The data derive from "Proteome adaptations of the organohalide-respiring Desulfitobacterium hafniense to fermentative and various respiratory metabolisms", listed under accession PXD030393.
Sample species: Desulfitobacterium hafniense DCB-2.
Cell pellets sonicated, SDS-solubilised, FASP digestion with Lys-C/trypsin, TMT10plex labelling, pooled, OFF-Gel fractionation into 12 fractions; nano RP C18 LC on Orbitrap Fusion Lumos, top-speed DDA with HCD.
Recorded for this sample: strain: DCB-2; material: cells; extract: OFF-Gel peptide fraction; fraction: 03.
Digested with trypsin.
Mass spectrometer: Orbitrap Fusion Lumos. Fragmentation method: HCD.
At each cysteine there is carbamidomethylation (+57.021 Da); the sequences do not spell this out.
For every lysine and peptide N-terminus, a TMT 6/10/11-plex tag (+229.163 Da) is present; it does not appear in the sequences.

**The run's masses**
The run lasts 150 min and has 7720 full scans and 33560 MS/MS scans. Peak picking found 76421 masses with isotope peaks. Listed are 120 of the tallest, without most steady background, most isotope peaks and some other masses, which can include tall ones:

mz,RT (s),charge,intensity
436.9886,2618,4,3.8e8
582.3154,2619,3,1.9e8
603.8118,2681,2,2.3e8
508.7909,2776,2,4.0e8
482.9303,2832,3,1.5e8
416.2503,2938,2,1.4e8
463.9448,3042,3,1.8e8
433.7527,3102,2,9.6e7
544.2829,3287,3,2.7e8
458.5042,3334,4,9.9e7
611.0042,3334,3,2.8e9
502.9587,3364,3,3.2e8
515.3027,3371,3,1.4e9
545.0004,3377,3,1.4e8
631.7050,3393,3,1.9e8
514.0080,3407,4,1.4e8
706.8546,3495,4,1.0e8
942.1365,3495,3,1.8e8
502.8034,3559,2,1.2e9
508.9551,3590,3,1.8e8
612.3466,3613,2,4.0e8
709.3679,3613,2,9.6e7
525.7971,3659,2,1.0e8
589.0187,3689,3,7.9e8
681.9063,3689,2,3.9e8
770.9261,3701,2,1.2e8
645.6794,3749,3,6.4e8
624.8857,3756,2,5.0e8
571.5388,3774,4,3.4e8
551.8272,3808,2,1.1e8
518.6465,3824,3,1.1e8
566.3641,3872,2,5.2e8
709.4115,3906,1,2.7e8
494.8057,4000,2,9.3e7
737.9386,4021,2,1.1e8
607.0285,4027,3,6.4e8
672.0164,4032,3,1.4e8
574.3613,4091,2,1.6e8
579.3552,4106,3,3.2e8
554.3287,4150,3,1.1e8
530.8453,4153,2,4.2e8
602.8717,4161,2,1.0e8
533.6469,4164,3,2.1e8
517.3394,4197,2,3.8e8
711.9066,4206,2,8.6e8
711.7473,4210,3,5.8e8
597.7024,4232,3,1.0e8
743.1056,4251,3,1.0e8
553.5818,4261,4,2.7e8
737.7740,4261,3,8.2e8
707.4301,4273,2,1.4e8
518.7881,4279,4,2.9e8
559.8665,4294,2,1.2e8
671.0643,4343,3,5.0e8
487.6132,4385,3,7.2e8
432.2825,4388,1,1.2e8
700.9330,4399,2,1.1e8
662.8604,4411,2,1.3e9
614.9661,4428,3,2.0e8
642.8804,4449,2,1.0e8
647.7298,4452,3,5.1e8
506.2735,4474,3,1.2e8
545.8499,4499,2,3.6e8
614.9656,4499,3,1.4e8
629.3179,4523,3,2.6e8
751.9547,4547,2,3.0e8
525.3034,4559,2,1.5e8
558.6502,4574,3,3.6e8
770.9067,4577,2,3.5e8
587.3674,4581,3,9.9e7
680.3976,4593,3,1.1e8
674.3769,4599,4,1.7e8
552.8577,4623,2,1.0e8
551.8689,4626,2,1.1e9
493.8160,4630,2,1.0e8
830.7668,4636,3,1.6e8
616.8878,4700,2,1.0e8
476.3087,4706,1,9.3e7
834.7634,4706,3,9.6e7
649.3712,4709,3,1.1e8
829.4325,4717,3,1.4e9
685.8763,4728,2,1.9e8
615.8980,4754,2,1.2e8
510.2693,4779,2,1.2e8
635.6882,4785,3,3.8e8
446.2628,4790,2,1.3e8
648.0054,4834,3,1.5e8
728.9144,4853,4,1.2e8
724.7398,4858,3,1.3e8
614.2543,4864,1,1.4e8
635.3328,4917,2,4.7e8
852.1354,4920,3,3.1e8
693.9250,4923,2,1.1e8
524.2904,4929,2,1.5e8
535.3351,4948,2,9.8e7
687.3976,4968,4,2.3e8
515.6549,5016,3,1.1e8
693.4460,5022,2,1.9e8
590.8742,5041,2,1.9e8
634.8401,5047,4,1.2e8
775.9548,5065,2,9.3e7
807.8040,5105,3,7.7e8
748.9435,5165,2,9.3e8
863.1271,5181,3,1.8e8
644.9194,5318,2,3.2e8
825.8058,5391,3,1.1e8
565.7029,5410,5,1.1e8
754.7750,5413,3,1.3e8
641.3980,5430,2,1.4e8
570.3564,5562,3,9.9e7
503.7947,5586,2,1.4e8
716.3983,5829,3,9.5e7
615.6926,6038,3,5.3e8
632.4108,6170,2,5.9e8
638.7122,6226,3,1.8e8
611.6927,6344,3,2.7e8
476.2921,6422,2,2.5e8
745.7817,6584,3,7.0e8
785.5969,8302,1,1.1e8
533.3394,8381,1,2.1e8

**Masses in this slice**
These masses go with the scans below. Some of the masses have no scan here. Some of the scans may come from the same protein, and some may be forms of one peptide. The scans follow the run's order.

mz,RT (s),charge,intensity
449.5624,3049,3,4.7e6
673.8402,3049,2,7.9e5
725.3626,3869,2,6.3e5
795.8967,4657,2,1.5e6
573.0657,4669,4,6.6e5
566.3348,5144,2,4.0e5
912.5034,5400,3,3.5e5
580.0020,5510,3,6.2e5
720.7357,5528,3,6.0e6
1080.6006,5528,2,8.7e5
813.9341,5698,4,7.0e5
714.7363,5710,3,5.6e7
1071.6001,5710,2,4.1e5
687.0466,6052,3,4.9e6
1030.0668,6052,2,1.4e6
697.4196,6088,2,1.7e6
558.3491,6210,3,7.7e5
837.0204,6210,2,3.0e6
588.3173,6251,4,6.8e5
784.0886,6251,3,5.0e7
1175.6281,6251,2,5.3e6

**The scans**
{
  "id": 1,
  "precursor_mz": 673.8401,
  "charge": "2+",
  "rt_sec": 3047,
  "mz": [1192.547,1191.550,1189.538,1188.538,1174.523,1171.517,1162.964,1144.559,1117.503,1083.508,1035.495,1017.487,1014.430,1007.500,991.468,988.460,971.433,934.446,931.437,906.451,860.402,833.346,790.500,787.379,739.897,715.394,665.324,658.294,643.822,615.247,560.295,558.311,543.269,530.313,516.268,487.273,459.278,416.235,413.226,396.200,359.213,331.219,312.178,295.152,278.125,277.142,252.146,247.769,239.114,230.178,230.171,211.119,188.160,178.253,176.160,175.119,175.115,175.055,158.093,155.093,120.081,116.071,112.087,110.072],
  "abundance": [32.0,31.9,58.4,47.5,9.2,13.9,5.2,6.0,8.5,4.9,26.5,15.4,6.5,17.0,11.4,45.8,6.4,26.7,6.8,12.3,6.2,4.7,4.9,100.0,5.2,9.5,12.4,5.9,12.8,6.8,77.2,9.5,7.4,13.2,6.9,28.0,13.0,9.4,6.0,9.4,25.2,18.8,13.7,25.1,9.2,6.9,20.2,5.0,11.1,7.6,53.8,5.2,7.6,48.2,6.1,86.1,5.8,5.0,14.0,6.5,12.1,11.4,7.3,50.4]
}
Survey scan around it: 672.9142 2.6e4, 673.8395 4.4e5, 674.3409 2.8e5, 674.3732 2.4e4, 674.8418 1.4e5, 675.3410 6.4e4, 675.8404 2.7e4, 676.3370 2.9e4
Peptide matches: {"EGAANDFTHR": "very strong"}
From: Chaperone protein HtpG (htpG, Q24VT7)
Peak annotations: b6 at 787.379 | y1 at 175.119 | y4 at 560.295 | tag ion at 230.171 | imm. H at 110.072 | y9 at 988.460 | b3 at 487.273 | b7 at 934.446 | b8 at 1035.495 | b1 at 359.213 | y2-NH3 at 295.152 | a1 at 331.219 | a8 at 1007.500 | b8-H2O at 1017.487 | y1-NH3 at 158.093 | y2 at 312.178 | a4 at 530.313 | a3 at 459.278 | prec-NH3^2 at 665.324 | a7 at 906.451 | imm. F at 120.081 | int. TH at 239.114 | b4 at 558.311 | b2 at 416.235 | y3-NH3 at 396.200 | y4-NH3 at 543.269 | imm. R-NH3 at 112.087 | y8 at 931.437 | y9-NH3 at 971.433 | y7 at 860.402 | y3 at 413.226 | y5-NH3 at 658.294 | int. TH-CO at 211.119

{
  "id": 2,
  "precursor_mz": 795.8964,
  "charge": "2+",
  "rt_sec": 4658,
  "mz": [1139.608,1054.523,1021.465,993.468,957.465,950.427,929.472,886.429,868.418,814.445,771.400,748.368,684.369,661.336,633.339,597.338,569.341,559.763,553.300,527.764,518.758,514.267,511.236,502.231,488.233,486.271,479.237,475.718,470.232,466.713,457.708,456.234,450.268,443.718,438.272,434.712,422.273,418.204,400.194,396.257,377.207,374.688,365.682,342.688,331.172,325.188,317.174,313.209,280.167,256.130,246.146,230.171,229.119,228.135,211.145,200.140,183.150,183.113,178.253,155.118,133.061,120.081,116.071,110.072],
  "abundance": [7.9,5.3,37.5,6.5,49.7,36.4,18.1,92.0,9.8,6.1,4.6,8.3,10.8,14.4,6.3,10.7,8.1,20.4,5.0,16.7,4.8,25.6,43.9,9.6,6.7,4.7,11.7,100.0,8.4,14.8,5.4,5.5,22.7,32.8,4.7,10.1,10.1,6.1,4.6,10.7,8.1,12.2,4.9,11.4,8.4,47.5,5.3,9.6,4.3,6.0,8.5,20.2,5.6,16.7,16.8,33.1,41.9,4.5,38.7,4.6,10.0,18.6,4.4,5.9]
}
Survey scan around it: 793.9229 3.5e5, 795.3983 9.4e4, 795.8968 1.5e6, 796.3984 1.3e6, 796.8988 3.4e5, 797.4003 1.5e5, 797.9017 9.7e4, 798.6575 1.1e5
Peptide matches: {"M[Oxidation]HFSSDAPINLN": "very strong"}
From: Chaperone protein HtpG (htpG, Q24VT7)
Peak annotations: b6^2 at 475.718 | b6-CH4SO at 886.429 | b7-CH4SO at 957.465 | int. PIN at 325.188 | b7^2 at 511.236 | b7 at 1021.465 | b6 at 950.427 | b2 at 514.267 | b2-CH4SO at 450.268 | b8^2 at 559.763 | tag ion at 230.171 | imm. F at 120.081 | y2-H2O at 228.135 | b6-H2O^2 at 466.713 | b3 at 661.336 | b4-CH4SO at 684.369 | b3-CH4SO at 597.338 | y1 at 133.061 | b7-H2O^2 at 502.231 | y2 at 246.146 | b4 at 748.368 | b1 at 377.207 | a7 at 993.468 | a3 at 633.339 | imm. H at 110.072 | y2-NH3 at 229.119 | b8-CH4SO at 1054.523 | y5-NH3 at 553.300 | int. PINL at 438.272 | a2 at 486.271 | b5-CH4SO at 771.400

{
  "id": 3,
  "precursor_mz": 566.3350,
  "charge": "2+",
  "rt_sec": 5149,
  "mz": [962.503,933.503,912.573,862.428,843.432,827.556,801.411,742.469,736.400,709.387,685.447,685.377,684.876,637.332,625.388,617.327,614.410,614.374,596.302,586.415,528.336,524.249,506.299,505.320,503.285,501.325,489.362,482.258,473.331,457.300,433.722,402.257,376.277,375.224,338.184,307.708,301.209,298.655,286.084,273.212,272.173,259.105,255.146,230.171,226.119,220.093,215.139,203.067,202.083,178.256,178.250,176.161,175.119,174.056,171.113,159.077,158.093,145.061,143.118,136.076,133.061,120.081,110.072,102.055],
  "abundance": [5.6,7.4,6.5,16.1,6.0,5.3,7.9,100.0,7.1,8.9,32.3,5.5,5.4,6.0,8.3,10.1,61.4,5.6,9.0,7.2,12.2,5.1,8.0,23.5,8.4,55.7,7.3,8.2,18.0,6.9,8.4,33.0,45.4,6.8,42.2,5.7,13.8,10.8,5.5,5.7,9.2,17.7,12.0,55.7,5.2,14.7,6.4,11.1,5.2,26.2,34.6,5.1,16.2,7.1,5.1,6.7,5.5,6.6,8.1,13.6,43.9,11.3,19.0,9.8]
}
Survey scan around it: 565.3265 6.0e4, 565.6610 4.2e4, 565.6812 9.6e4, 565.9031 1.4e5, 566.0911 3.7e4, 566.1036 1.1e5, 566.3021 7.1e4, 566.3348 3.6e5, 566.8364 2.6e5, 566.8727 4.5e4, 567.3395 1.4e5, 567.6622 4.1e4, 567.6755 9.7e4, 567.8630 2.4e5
Peptide matches: {"ATVIAGIGSN": "very strong"}
From: 4-hydroxy-tetrahydrodipicolinate synthase (dapA, B8FQY8)
Peak annotations: b6 at 742.469 | b4 at 614.410 | tag ion at 230.171 | b3 at 501.325 | y1 at 133.061 | b2 at 402.257 | b5 at 685.447 | a3 at 473.331 | y3-H2O at 259.105 | y2 at 220.093 | b1 at 301.209 | y2-NH3 at 203.067 | int. GI-CO at 143.118 | a4 at 586.415 | int. GS at 145.061 | b8 at 912.573 | a1 at 273.212 | y2-H2O at 202.083 | int. GI at 171.113

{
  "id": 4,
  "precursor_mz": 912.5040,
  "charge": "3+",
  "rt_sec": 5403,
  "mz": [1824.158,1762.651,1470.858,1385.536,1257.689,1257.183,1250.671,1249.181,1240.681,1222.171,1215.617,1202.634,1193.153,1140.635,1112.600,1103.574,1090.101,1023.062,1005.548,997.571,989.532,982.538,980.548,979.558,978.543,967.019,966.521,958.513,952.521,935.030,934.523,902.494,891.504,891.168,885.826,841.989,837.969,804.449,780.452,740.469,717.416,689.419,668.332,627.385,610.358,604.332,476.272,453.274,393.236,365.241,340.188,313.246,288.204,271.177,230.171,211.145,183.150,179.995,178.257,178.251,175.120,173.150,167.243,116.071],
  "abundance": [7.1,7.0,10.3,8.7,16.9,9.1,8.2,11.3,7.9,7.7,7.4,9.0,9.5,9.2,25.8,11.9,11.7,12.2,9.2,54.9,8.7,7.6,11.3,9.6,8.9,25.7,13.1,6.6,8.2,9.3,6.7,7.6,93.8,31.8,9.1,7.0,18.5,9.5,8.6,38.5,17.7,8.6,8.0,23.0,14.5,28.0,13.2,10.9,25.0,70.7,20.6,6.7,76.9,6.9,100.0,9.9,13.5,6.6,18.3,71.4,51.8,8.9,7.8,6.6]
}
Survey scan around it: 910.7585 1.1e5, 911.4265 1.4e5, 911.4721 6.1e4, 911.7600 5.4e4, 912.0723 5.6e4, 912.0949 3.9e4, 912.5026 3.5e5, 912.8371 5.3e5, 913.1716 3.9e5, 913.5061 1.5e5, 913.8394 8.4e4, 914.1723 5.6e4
Peptide matches: {"YM[Oxidation]QLSGQNVKDQELPLEIR": "very strong"}
From: Chaperone protein HtpG (htpG, Q24VT7)
Peak annotations: tag ion at 230.171 | prec-CH4SO^3 M+1 at 891.504 | y2 at 288.204 | a1 at 365.241 | y8 at 997.571 | y1 at 175.120 | y6 at 740.469 | prec-CH4SO^3 at 891.168 | b3-CH4SO at 604.332 | y9 at 1112.600 | b1 at 393.236 | y5 at 627.385 | int. ELP at 340.188 | b4-CH4SO at 717.416 | y5-NH3 at 610.358 | b2-CH4SO at 476.272 | b8-CH4SO at 1103.574 | y17-NH3^2 at 1090.101 | y8-NH3 at 980.548 | int. ELPL at 453.274 | y8-H2O at 979.558 | b5-CH4SO at 804.449 | y14^2 M+1 at 935.030 | b9-CH4SO at 1202.634 | b7-CH4SO at 989.532 | b3 at 668.332 | y12^2 at 841.989 | y2-NH3 at 271.177 | y14^2 at 934.523

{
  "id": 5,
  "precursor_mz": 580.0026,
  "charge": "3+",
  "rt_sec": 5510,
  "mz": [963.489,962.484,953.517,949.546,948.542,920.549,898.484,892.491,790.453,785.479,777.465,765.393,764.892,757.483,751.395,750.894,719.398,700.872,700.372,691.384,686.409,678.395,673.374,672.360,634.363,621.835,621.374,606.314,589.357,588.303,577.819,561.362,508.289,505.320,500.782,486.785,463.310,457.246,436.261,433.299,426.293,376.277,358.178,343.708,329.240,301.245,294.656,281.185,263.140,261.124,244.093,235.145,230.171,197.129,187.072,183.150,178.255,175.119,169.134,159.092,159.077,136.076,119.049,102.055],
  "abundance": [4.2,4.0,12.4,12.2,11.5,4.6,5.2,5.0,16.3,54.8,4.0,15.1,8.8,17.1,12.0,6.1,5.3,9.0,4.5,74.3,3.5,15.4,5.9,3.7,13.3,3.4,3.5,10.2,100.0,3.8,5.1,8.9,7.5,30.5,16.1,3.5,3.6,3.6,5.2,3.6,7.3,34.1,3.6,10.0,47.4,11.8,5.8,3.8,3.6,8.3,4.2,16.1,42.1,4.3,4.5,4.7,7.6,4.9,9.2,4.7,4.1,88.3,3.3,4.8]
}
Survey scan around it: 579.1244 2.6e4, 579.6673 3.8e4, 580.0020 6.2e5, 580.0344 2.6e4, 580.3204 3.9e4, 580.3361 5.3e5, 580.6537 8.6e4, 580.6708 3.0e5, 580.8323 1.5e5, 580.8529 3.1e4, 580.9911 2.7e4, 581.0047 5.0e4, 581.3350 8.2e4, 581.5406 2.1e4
Peptide matches: {"VPYPVYVGEEK": "very strong"}
From: Chaperone protein HtpG (htpG, Q24VT7)
Peak annotations: b3 at 589.357 | imm. Y at 136.076 | y4 at 691.384 | b5 at 785.479 | b1 at 329.240 | tag ion at 230.171 | y1 at 376.277 | y2 at 505.320 | a5 at 757.483 | y5 at 790.453 | int. VY-CO at 235.145 | y3 at 634.363 | y6 at 953.517 | b6 M+1 at 949.546 | a1 at 301.245 | b6 at 948.542 | int. PV-CO at 169.134 | a3 at 561.362 | int. PY at 261.124 | b2 at 426.293 | y4-H2O at 673.374 | imm. E at 102.055 | a6 at 920.549 | int. GE at 187.072 | int. PV at 197.129 | int. GE-CO at 159.077 | int. VY at 263.140 | int. PYP at 358.178 | int. PYPV at 457.246 | b4 at 686.409

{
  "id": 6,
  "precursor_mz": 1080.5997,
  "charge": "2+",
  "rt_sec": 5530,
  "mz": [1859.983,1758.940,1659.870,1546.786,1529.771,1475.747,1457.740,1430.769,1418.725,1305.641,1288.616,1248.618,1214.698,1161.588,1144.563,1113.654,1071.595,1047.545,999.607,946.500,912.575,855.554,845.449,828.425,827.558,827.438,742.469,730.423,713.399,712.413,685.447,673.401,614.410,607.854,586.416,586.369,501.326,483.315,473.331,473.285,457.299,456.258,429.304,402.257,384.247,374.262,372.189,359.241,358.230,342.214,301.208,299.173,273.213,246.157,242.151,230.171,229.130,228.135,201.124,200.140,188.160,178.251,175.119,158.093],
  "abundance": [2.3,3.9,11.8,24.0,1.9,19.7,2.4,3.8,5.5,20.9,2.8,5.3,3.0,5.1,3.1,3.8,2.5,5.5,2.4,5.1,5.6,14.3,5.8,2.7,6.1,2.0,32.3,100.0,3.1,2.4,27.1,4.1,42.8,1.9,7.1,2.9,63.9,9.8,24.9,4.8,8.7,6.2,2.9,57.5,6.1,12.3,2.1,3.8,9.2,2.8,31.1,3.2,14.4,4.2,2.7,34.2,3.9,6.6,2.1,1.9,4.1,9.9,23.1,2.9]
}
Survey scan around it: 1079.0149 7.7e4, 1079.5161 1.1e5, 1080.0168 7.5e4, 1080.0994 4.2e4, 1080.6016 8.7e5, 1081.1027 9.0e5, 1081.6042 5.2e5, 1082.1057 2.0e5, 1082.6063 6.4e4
Compared with scan 3, the neutral mass is about 1028.53 Da heavier. Recurring here: that scan's b1, b2, b3, b4, b5, b6 and b8. Moved by the same mass: scan 3's y1 to 1161.588 (y11 here), y2 to 1248.618 (y12 here).
Peptide matches: {"ATVIAGIGSNTTDGSINLAR": "very strong"}
From: 4-hydroxy-tetrahydrodipicolinate synthase (dapA, B8FQY8)
Peak annotations: y7 at 730.423 | b3 at 501.326 | b2 at 402.257 | b4 at 614.410 | tag ion at 230.171 | b6 at 742.469 | b1 at 301.208 | b5 at 685.447 | a3 at 473.331 | y16 at 1546.786 | y1 at 175.119 | y13 at 1305.641 | y15 at 1475.747 | a1 at 273.213 | b7 at 855.554 | a2 at 374.262 | y17 at 1659.870 | b3-H2O at 483.315 | a4 at 586.416 | int. IN at 228.135 | y4-NH3 at 456.258 | a7 at 827.558 | b2-H2O at 384.247 | y8 at 845.449 | b8 at 912.575 | y10 at 1047.545 | y14 at 1418.725 | y12 at 1248.618 | y9 at 946.500 | y11 at 1161.588 | y4 at 473.285 | y2 at 246.157 | y6 at 673.401 | y2-NH3 at 229.130 | y18 at 1758.940 | y3 at 359.241 | b10 at 1113.654 | b13 at 1430.769 | int. NLA at 299.173 | y7-NH3 at 713.399 | y11-NH3 at 1144.563 | b11 at 1214.698 | y1-NH3 at 158.093 | y5 at 586.369 | y3-NH3 at 342.214 | y13-NH3 at 1288.616 | int. IAG at 242.151 | y8-NH3 at 828.425 | prec-H2O^2 at 1071.595 | y15-H2O at 1457.740 | b9 at 999.607 | y7-H2O at 712.413 | y19 at 1859.983 | int. TV at 201.124 | int. IGSN at 372.189 | y8-H2O at 827.438 | int. IN-CO at 200.140 | y16-NH3 at 1529.771

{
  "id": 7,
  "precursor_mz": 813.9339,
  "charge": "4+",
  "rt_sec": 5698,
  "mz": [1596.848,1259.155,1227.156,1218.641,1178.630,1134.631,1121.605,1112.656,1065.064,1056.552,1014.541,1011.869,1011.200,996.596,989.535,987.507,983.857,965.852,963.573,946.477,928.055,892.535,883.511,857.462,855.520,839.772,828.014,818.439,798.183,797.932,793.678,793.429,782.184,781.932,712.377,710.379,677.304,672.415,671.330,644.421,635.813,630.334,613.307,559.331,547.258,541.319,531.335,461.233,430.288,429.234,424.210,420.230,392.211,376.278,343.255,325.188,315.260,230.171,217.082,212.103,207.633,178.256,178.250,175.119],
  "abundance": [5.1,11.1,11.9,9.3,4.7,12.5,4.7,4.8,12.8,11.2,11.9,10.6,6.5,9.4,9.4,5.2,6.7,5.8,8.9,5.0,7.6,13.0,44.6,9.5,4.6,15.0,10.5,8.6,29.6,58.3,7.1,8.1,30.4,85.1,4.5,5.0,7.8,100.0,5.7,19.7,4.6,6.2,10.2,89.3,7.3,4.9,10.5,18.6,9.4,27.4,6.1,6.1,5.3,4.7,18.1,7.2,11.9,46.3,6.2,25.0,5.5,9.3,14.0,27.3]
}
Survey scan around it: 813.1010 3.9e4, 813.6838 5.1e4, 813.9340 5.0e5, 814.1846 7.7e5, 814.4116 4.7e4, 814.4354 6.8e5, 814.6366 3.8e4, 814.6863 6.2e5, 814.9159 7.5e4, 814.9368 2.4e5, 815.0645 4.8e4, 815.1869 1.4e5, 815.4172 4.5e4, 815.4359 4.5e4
Peptide matches: {"LSEIPNITSIKEAAGSM[Oxidation]DQVSEM[Oxidation]RR": "very strong"}
From: 4-hydroxy-tetrahydrodipicolinate synthase (dapA, B8FQY8)
Peak annotations: b4 at 672.415 | b3 at 559.331 | prec-CH4SO^4 at 797.932 | tag ion at 230.171 | b6 at 883.511 | prec-CH4SO^4 M+1 at 798.183 | y7-CH4SO^2 at 429.234 | y1 at 175.119 | a4 at 644.421 | y7^2 at 461.233 | b1 at 343.255 | b12^2 at 892.535 | a1 at 315.260 | a3 at 531.335 | b11^2 at 828.014 | y7-CH4SO at 857.462 | b7 at 996.596 | b2 at 430.288 | b14^2 at 963.573 | y5-NH3 at 677.304 | b13^2 at 928.055 | int. IPN at 325.188 | y5-CH4SO at 630.334 | b3-H2O at 541.319 | a6 at 855.520

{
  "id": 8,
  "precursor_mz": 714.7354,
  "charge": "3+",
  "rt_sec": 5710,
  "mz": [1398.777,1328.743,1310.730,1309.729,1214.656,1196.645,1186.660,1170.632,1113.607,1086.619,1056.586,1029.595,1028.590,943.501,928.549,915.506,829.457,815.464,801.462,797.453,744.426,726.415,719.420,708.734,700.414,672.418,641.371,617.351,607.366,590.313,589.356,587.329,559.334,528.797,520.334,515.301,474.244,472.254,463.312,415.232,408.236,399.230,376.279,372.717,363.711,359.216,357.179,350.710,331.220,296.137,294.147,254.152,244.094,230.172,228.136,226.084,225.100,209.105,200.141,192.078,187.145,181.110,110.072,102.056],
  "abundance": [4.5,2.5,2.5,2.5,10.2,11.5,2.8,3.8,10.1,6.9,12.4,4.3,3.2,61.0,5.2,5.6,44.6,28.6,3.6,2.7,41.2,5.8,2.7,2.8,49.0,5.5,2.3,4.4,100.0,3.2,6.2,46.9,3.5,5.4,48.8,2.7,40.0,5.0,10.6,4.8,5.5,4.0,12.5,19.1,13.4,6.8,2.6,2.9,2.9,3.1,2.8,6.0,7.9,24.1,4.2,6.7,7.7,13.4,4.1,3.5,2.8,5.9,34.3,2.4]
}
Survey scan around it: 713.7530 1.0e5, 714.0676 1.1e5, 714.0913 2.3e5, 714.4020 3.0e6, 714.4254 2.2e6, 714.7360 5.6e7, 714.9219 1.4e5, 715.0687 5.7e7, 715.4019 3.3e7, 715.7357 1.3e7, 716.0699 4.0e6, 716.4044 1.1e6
Peptide matches: {"EDLIENIGTIAHSGSK": "very strong"}
From: Chaperone protein HtpG (htpG, Q24VT7)
Peak annotations: y4 at 607.366 | b6 at 943.501 | b4 at 700.414 | y3 at 520.334 | b3 at 587.329 | b5 at 829.457 | y5 at 744.426 | b2 at 474.244 | imm. H at 110.072 | y6 at 815.464 | tag ion at 230.172 | y5^2 at 372.717 | int. AH at 209.105 | y5-H2O^2 at 363.711 | y1 at 376.279 | b7 at 1056.586 | b9-H2O at 1196.645 | y2 at 463.312 | b9 at 1214.656 | b8 at 1113.607 | int. EN at 244.094 | int. HS at 225.100 | y9 at 1086.619 | b1 at 359.216 | int. EN-H2O at 226.084 | y4-H2O at 589.356 | int. AH-CO at 181.110 | y5-H2O at 726.415 | a6 at 915.506 | a4 at 672.418 | y6^2 at 408.236 | y7 at 928.549 | b11 at 1398.777 | y8 at 1029.595 | int. NI at 228.136 | int. NI-CO at 200.141 | y6-H2O^2 at 399.230 | a5 at 801.462 | a3 at 559.334 | a7 at 1028.590 | int. AHS at 296.137 | a1 at 331.220 | prec-H2O^3 at 708.734 | a9 at 1186.660 | y8^2 at 515.301 | y6-H2O at 797.453 | int. IEN at 357.179 | b10-H2O M+1 at 1310.730 | b10-H2O at 1309.729 | imm. E at 102.056

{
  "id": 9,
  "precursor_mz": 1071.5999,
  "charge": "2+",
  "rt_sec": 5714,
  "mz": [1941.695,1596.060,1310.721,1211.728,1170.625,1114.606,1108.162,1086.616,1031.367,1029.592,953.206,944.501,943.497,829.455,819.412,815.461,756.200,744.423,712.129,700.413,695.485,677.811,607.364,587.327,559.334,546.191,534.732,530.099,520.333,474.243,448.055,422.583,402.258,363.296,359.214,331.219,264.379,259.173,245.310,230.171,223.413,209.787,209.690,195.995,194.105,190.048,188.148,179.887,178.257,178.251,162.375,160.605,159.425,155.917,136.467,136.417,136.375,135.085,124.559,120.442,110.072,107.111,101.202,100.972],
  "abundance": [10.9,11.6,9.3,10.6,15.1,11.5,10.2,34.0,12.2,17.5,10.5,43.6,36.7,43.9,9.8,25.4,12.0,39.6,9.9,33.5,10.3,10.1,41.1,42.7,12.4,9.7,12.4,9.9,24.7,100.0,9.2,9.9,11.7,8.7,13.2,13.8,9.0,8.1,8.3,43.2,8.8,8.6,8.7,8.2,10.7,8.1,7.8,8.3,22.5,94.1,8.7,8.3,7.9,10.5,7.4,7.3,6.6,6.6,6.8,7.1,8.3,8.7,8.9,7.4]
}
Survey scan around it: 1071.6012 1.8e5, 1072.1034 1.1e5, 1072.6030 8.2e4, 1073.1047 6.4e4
Same neutral mass as scan 8, in a different charge state and at about the same time. The peaks in common include scan 8's b5, b6, y3, y4, y5, y6, y8 and y9.
Peptide matches: {"EDLIENIGTIAHSGSK": "very strong"}
From: Chaperone protein HtpG (htpG, Q24VT7)
Peak annotations: b2 at 474.243 | b5 at 829.455 | b6 M+1 at 944.501 | tag ion at 230.171 | b3 at 587.327 | y4 at 607.364 | y5 at 744.423 | b6 at 943.497 | y9 at 1086.616 | b4 at 700.413 | y6 at 815.461 | y3 at 520.333 | y8 at 1029.592 | a1 at 331.219 | b1 at 359.214 | a3 at 559.334 | b10-NH3 at 1310.721 | imm. H at 110.072

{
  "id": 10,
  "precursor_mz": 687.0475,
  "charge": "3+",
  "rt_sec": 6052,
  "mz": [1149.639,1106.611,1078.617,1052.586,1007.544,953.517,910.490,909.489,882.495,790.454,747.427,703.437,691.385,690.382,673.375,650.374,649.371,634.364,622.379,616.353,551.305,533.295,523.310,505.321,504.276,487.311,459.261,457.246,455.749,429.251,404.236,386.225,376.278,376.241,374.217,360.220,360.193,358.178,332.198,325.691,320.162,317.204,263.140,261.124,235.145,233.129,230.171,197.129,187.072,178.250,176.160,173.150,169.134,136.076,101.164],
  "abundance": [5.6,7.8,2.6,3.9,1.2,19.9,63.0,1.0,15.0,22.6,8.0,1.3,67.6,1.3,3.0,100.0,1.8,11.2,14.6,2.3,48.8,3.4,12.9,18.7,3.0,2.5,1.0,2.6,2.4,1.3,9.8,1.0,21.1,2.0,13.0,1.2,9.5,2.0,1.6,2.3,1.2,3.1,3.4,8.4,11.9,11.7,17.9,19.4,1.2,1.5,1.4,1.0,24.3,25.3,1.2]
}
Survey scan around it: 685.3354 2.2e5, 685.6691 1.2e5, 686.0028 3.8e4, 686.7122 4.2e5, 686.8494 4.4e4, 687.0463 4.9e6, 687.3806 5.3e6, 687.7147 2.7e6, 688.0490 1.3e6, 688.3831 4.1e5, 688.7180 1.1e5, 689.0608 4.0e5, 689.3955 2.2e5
Relative to scan 5, the neutral mass is about 321.13 Da heavier. Recurring here: scan 5's y1, y2, y3, y4, y5 and y6. Shifted by that mass: scan 5's b1 to 650.374 (b4 here), b2 to 747.427 (b5 here), b3 to 910.490 (b6 here), b4 to 1007.544 (b7 here), b5 to 1106.611 (b8 here).
Peptide matches: {"SSFVPYPVYVGEEK": "very strong"}
From: Chaperone protein HtpG (htpG, Q24VT7)
Peak annotations: b4 at 650.374 | y4 at 691.385 | b6 at 910.490 | b3 at 551.305 | imm. Y at 136.076 | int. VP-CO at 169.134 | y5 at 790.454 | y1 at 376.278 | y6 at 953.517 | int. VP at 197.129 | y2 at 505.321 | tag ion at 230.171 | a6 at 882.495 | a4 at 622.379 | a3 at 523.310 | int. VY-CO at 235.145 | int. PY-CO at 233.129 | y3 at 634.364 | b2 at 404.236 | int. VPY at 360.193 | int. PY at 261.124 | b5 at 747.427 | b8 at 1106.611 | y8 at 1149.639 | y7 at 1052.586 | b3-H2O at 533.295 | int. VY at 263.140 | b1 at 317.204 | y4-H2O at 673.375 | a8 at 1078.617 | int. VPYP at 457.246 | y2-H2O at 487.311 | y3-H2O at 616.353 | int. PYP at 358.178 | a2 at 376.241 | b7 at 1007.544 | int. GE at 187.072 | int. YVG at 320.162 | int. PVYV at 459.261 | b2-H2O at 386.225

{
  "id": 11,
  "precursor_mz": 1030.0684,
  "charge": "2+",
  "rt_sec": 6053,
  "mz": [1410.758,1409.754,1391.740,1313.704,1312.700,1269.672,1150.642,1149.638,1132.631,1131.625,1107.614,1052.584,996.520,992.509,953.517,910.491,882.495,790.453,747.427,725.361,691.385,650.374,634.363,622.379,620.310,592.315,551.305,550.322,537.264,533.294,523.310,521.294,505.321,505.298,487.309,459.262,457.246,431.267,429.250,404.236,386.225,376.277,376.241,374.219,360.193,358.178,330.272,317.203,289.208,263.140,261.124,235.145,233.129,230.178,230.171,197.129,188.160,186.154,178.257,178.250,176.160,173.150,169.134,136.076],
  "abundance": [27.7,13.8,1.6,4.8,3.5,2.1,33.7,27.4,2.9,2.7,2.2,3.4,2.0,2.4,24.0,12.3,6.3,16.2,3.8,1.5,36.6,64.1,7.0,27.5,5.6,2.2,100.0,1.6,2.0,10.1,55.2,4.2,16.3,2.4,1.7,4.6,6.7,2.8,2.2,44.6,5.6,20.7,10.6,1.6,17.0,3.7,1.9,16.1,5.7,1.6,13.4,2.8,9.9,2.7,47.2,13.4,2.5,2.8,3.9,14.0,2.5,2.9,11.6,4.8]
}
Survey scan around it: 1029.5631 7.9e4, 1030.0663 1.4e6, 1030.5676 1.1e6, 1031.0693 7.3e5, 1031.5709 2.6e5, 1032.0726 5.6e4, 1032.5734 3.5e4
Same neutral mass as scan 10, in a different charge state and at about the same time. Recurring here: that scan's y1, y2, y3, y4, y5, y6, y7 and y8.
Peptide matches: {"SSFVPYPVYVGEEK": "very strong"}
From: Chaperone protein HtpG (htpG, Q24VT7)
Peak annotations: b3 at 551.305 | b4 at 650.374 | a3 at 523.310 | tag ion at 230.171 | b2 at 404.236 | y4 at 691.385 | y8 M+1 at 1150.642 | a4 at 622.379 | y8 at 1149.638 | y6 at 953.517 | y1 at 376.277 | int. VPY at 360.193 | y2 at 505.321 | y5 at 790.453 | b1 at 317.203 | y10 at 1409.754 | int. PY at 261.124 | int. VP at 197.129 | b6 at 910.491 | int. VP-CO at 169.134 | a2 at 376.241 | b3-H2O at 533.294 | int. PY-CO at 233.129 | y3 at 634.363 | int. VPYP at 457.246 | a6 at 882.495 | a1 at 289.208 | int. PYPVY at 620.310 | b2-H2O at 386.225 | y9 M+1 at 1313.704 | imm. Y at 136.076 | int. PVYV at 459.262 | b5 at 747.427 | int. PYP at 358.178 | y9 at 1312.700 | y7 at 1052.584 | y8-H2O M+1 at 1132.631 | int. VY-CO at 235.145 | y8-H2O at 1131.625 | b9 at 1269.672 | y2-H2O at 487.309 | y10-H2O at 1391.740 | int. VY at 263.140

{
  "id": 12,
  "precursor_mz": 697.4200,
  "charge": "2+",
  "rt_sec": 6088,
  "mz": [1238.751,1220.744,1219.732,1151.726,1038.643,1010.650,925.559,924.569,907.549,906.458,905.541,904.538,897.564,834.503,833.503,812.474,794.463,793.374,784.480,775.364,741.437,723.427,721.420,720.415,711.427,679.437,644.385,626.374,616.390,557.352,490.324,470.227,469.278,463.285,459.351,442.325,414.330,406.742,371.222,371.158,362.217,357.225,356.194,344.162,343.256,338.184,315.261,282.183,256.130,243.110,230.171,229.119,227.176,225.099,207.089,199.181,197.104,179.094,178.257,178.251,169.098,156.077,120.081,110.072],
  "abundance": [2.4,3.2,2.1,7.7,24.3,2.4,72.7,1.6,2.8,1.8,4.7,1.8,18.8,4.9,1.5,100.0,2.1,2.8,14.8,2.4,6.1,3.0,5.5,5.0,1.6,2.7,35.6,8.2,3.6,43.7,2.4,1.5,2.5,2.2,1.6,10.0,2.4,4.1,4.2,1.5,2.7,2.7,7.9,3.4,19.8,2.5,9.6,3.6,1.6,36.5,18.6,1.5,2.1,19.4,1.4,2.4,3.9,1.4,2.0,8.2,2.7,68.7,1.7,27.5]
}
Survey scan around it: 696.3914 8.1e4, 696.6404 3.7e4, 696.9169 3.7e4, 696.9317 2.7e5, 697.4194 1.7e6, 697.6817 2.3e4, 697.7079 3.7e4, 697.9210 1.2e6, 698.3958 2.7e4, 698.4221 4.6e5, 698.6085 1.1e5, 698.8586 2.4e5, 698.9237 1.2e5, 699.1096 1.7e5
Peptide matches: {"LVDSPAIILSH": "very strong"}
From: Chaperone protein HtpG (htpG, Q24VT7)
Peak annotations: b6 at 812.474 | b7 at 925.559 | y1 at 156.077 | b3 at 557.352 | y2 at 243.110 | b4 at 644.385 | imm. H at 110.072 | b8 at 1038.643 | b1 at 343.256 | y2-H2O at 225.099 | a7 at 897.564 | tag ion at 230.171 | a6 at 784.480 | b2 at 442.325 | a1 at 315.261 | b4-H2O at 626.374 | y3 at 356.194 | b9 at 1151.726 | b5 at 741.437 | a4 at 616.390 | int. PAI at 282.183 | b10-H2O at 1220.744 | b5-H2O at 723.427 | b7-H2O at 907.549 | int. PA at 169.098 | y3-H2O at 338.184 | y4 at 469.278 | b10 at 1238.751 | a8 at 1010.650 | int. II-CO at 199.181 | a2 at 414.330 | int. II at 227.176 | b6-H2O at 794.463 | int. SPA at 256.130 | int. DSPA at 371.158

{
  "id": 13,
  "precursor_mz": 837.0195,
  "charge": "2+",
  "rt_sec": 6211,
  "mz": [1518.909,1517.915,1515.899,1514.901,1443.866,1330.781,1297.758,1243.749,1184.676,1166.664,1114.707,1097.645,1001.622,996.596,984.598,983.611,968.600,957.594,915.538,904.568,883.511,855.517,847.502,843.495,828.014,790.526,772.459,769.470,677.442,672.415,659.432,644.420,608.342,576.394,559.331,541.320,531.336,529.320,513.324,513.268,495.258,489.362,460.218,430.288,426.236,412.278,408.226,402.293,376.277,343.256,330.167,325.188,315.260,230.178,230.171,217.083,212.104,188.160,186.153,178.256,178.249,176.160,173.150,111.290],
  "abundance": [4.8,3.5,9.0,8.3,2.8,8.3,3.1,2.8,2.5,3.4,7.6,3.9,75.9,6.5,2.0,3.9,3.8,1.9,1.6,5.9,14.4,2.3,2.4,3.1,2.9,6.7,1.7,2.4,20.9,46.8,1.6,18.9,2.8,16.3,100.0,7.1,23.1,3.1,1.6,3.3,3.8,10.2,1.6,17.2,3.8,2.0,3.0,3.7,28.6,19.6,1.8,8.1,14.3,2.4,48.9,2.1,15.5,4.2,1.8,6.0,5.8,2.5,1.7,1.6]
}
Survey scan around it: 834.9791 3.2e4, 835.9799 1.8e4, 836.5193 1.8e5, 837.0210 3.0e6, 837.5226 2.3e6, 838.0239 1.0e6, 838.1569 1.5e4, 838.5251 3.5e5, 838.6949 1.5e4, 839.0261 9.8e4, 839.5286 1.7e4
Against scan 7, this peptide measures about 1579.68 Da lighter. Recurring here: that scan's b1, b2, b3, b4, b6 and b7.
Peptide matches: {"LSEIPNITSIK": "very strong"}
From: 4-hydroxy-tetrahydrodipicolinate synthase (dapA, B8FQY8)
Peak annotations: b3 at 559.331 | y7 at 1001.622 | tag ion at 230.171 | b4 at 672.415 | y1 at 376.277 | a3 at 531.336 | y4 at 677.442 | b1 at 343.256 | a4 at 644.420 | b2 at 430.288 | y3 at 576.394 | int. PN at 212.104 | b6 at 883.511 | a1 at 315.260 | y2 at 489.362 | y10 at 1330.781 | int. IPN at 325.188 | y8 at 1114.707 | b3-H2O at 541.320 | y5 at 790.526 | b7 at 996.596 | y6 at 904.568 | b8 at 1097.645 | y7-H2O at 983.611 | int. PNIT at 426.236 | a7 at 968.600 | a2 at 402.293 | b9-H2O at 1166.664 | int. PNITS at 513.268 | b10 at 1297.758 | prec-H2O^2 at 828.014 | y9 at 1243.749 | b9 at 1184.676 | b5 at 769.470 | a6 at 855.517 | int. SE at 217.083 | b2-H2O at 412.278 | y7-NH3 at 984.598 | int. SEI at 330.167 | y4-H2O at 659.432

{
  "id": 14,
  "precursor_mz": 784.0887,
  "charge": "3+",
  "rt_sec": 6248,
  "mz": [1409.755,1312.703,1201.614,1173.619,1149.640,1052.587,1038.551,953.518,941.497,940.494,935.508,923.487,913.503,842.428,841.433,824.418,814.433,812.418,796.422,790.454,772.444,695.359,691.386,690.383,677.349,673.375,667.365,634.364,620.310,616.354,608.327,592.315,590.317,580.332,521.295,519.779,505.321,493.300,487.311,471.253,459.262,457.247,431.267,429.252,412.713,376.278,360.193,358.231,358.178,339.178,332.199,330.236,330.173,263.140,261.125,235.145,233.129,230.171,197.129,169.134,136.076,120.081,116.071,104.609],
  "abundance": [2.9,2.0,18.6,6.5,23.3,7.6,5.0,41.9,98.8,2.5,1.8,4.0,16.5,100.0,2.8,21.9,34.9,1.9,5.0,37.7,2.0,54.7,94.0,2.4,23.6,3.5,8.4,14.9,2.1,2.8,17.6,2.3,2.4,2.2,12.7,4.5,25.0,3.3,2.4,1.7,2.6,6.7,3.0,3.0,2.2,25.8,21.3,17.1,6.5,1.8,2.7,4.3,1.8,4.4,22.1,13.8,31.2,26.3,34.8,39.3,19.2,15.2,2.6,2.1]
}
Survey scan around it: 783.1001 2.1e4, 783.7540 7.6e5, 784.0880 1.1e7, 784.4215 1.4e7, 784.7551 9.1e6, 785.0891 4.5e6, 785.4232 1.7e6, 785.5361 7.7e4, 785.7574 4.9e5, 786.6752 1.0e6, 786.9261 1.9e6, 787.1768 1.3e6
Relative to scan 11, this peptide measures about 291.12 Da heavier. Recurring here: scan 11's y3, y4, y5, y6, y7, y8, y9 and y10. Moved by the same mass: that scan's b1 to 608.327 (b3 here), b2 to 695.359 (b4 here), b3 to 842.428 (b5 here), b4 to 941.497 (b6 here), b5 to 1038.551 (b7 here).
Peptide matches: {"QYSSFVPYPVYVGEEK": "very strong"}
From: Chaperone protein HtpG (htpG, Q24VT7)
Peak annotations: b5 at 842.428 | b6 at 941.497 | y4 at 691.386 | b4 at 695.359 | y6 at 953.518 | int. VP-CO at 169.134 | y5 at 790.454 | a5 at 814.433 | int. VP at 197.129 | int. PY-CO at 233.129 | tag ion at 230.171 | y1 at 376.278 | y2 at 505.321 | b4-H2O at 677.349 | y8 at 1149.640 | int. PY at 261.125 | b5-H2O at 824.418 | int. VPY at 360.193 | imm. Y at 136.076 | b8 at 1201.614 | b3 at 608.327 | b1 at 358.231 | a6 at 913.503 | imm. F at 120.081 | y3 at 634.364 | int. VY-CO at 235.145 | b2 at 521.295 | a4 at 667.365 | y7 at 1052.587 | int. VPYP at 457.247 | a8 at 1173.619 | int. PYP at 358.178 | b7 at 1038.551 | int. VY at 263.140 | a1 at 330.236 | b6-H2O at 923.487 | y4-H2O at 673.375 | a2 at 493.300 | y10 at 1409.755 | y3-H2O at 616.354 | int. PVYV at 459.262 | b3-H2O at 590.317 | y2-H2O at 487.311 | a3 at 580.332 | int. PYPVY at 620.310 | y9 at 1312.703 | y5-H2O at 772.444 | y6-H2O at 935.508

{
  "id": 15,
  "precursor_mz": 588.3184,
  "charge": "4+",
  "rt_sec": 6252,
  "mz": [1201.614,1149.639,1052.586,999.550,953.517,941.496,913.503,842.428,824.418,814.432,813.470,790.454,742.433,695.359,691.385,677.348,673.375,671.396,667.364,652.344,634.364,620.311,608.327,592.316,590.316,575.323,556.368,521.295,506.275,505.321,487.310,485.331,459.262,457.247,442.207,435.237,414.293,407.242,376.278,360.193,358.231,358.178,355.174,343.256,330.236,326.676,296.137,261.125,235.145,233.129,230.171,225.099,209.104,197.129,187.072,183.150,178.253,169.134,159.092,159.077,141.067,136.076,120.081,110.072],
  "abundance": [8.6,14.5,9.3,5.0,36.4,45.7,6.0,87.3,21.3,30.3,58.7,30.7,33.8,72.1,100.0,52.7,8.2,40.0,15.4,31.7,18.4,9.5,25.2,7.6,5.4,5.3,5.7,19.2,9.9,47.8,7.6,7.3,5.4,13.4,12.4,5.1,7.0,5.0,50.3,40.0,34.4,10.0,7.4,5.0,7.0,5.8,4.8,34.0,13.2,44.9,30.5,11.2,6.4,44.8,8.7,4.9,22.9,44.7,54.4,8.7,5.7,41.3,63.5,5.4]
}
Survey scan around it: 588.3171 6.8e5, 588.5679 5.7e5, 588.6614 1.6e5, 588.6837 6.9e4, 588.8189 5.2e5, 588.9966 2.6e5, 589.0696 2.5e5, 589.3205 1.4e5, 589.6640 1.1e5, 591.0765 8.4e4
The same neutral mass as scan 14, at another charge and at about the same time. Recurring here: scan 14's y1, y2, y3, y4, y5, y6, y7 and y8.
Peptide matches: {"QYSSFVPYPVYVGEEK": "very strong"}
From: Chaperone protein HtpG (htpG, Q24VT7)
Peak annotations: y4 at 691.385 | b5 at 842.428 | b4 at 695.359 | imm. F at 120.081 | b4-H2O at 677.348 | y1 at 376.278 | y2 at 505.321 | b6 at 941.496 | int. PY-CO at 233.129 | int. VP at 197.129 | int. VP-CO at 169.134 | imm. Y at 136.076 | int. VPY at 360.193 | y6 at 953.517 | b1 at 358.231 | int. PY at 261.125 | y5 at 790.454 | tag ion at 230.171 | a5 at 814.432 | b3 at 608.327 | b5-H2O at 824.418 | b2 at 521.295 | y3 at 634.364 | a4 at 667.364 | y8 at 1149.639 | int. VPYP at 457.247 | int. PYP at 358.178 | int. PYPVY at 620.311 | y7 at 1052.586 | int. GE-CO at 159.077 | int. GE at 187.072 | b8 at 1201.614 | y4-H2O at 673.375 | y2-H2O at 487.310 | a1 at 330.236 | a6 at 913.503 | b3-H2O at 590.316 | int. PVYV at 459.262 | y8^2 at 575.323

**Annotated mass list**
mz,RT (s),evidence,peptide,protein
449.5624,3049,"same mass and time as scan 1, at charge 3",EGAANDFTHR,htpG
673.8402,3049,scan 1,EGAANDFTHR,htpG
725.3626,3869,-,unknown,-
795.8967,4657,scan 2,M[Oxidation]HFSSDAPINLN,htpG
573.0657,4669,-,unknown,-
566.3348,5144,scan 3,ATVIAGIGSN,dapA
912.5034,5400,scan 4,YM[Oxidation]QLSGQNVKDQELPLEIR,htpG
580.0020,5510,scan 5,VPYPVYVGEEK,htpG
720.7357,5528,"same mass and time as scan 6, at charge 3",ATVIAGIGSNTTDGSINLAR,dapA
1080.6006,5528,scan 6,ATVIAGIGSNTTDGSINLAR,dapA
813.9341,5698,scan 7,LSEIPNITSIKEAAGSM[Oxidation]DQVSEM[Oxidation]RR,dapA
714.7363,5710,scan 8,EDLIENIGTIAHSGSK,htpG
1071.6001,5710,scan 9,EDLIENIGTIAHSGSK,htpG
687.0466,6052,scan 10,SSFVPYPVYVGEEK,htpG
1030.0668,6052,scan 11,SSFVPYPVYVGEEK,htpG
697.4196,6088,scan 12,LVDSPAIILSH,htpG
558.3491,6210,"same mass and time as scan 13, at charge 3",LSEIPNITSIK,dapA
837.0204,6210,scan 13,LSEIPNITSIK,dapA
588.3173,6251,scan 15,QYSSFVPYPVYVGEEK,htpG
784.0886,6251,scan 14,QYSSFVPYPVYVGEEK,htpG
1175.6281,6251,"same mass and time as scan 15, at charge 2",QYSSFVPYPVYVGEEK,htpG

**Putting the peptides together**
- Scans 1, 2, 4, 5, 8, 9, 10, 11, 12, 14 and 15: 8 peptides of Chaperone protein HtpG (htpG, Q24VT7). These scans cover residues 48-66, 88-103, 199-214, 252-263, 372-381 and 519-529 of its 614 residues.
- Scans 3, 6, 7 and 13: 4 peptides of 4-hydroxy-tetrahydrodipicolinate synthase (dapA, B8FQY8). These scans cover residues 72-91 and 152-176 of its 291 residues.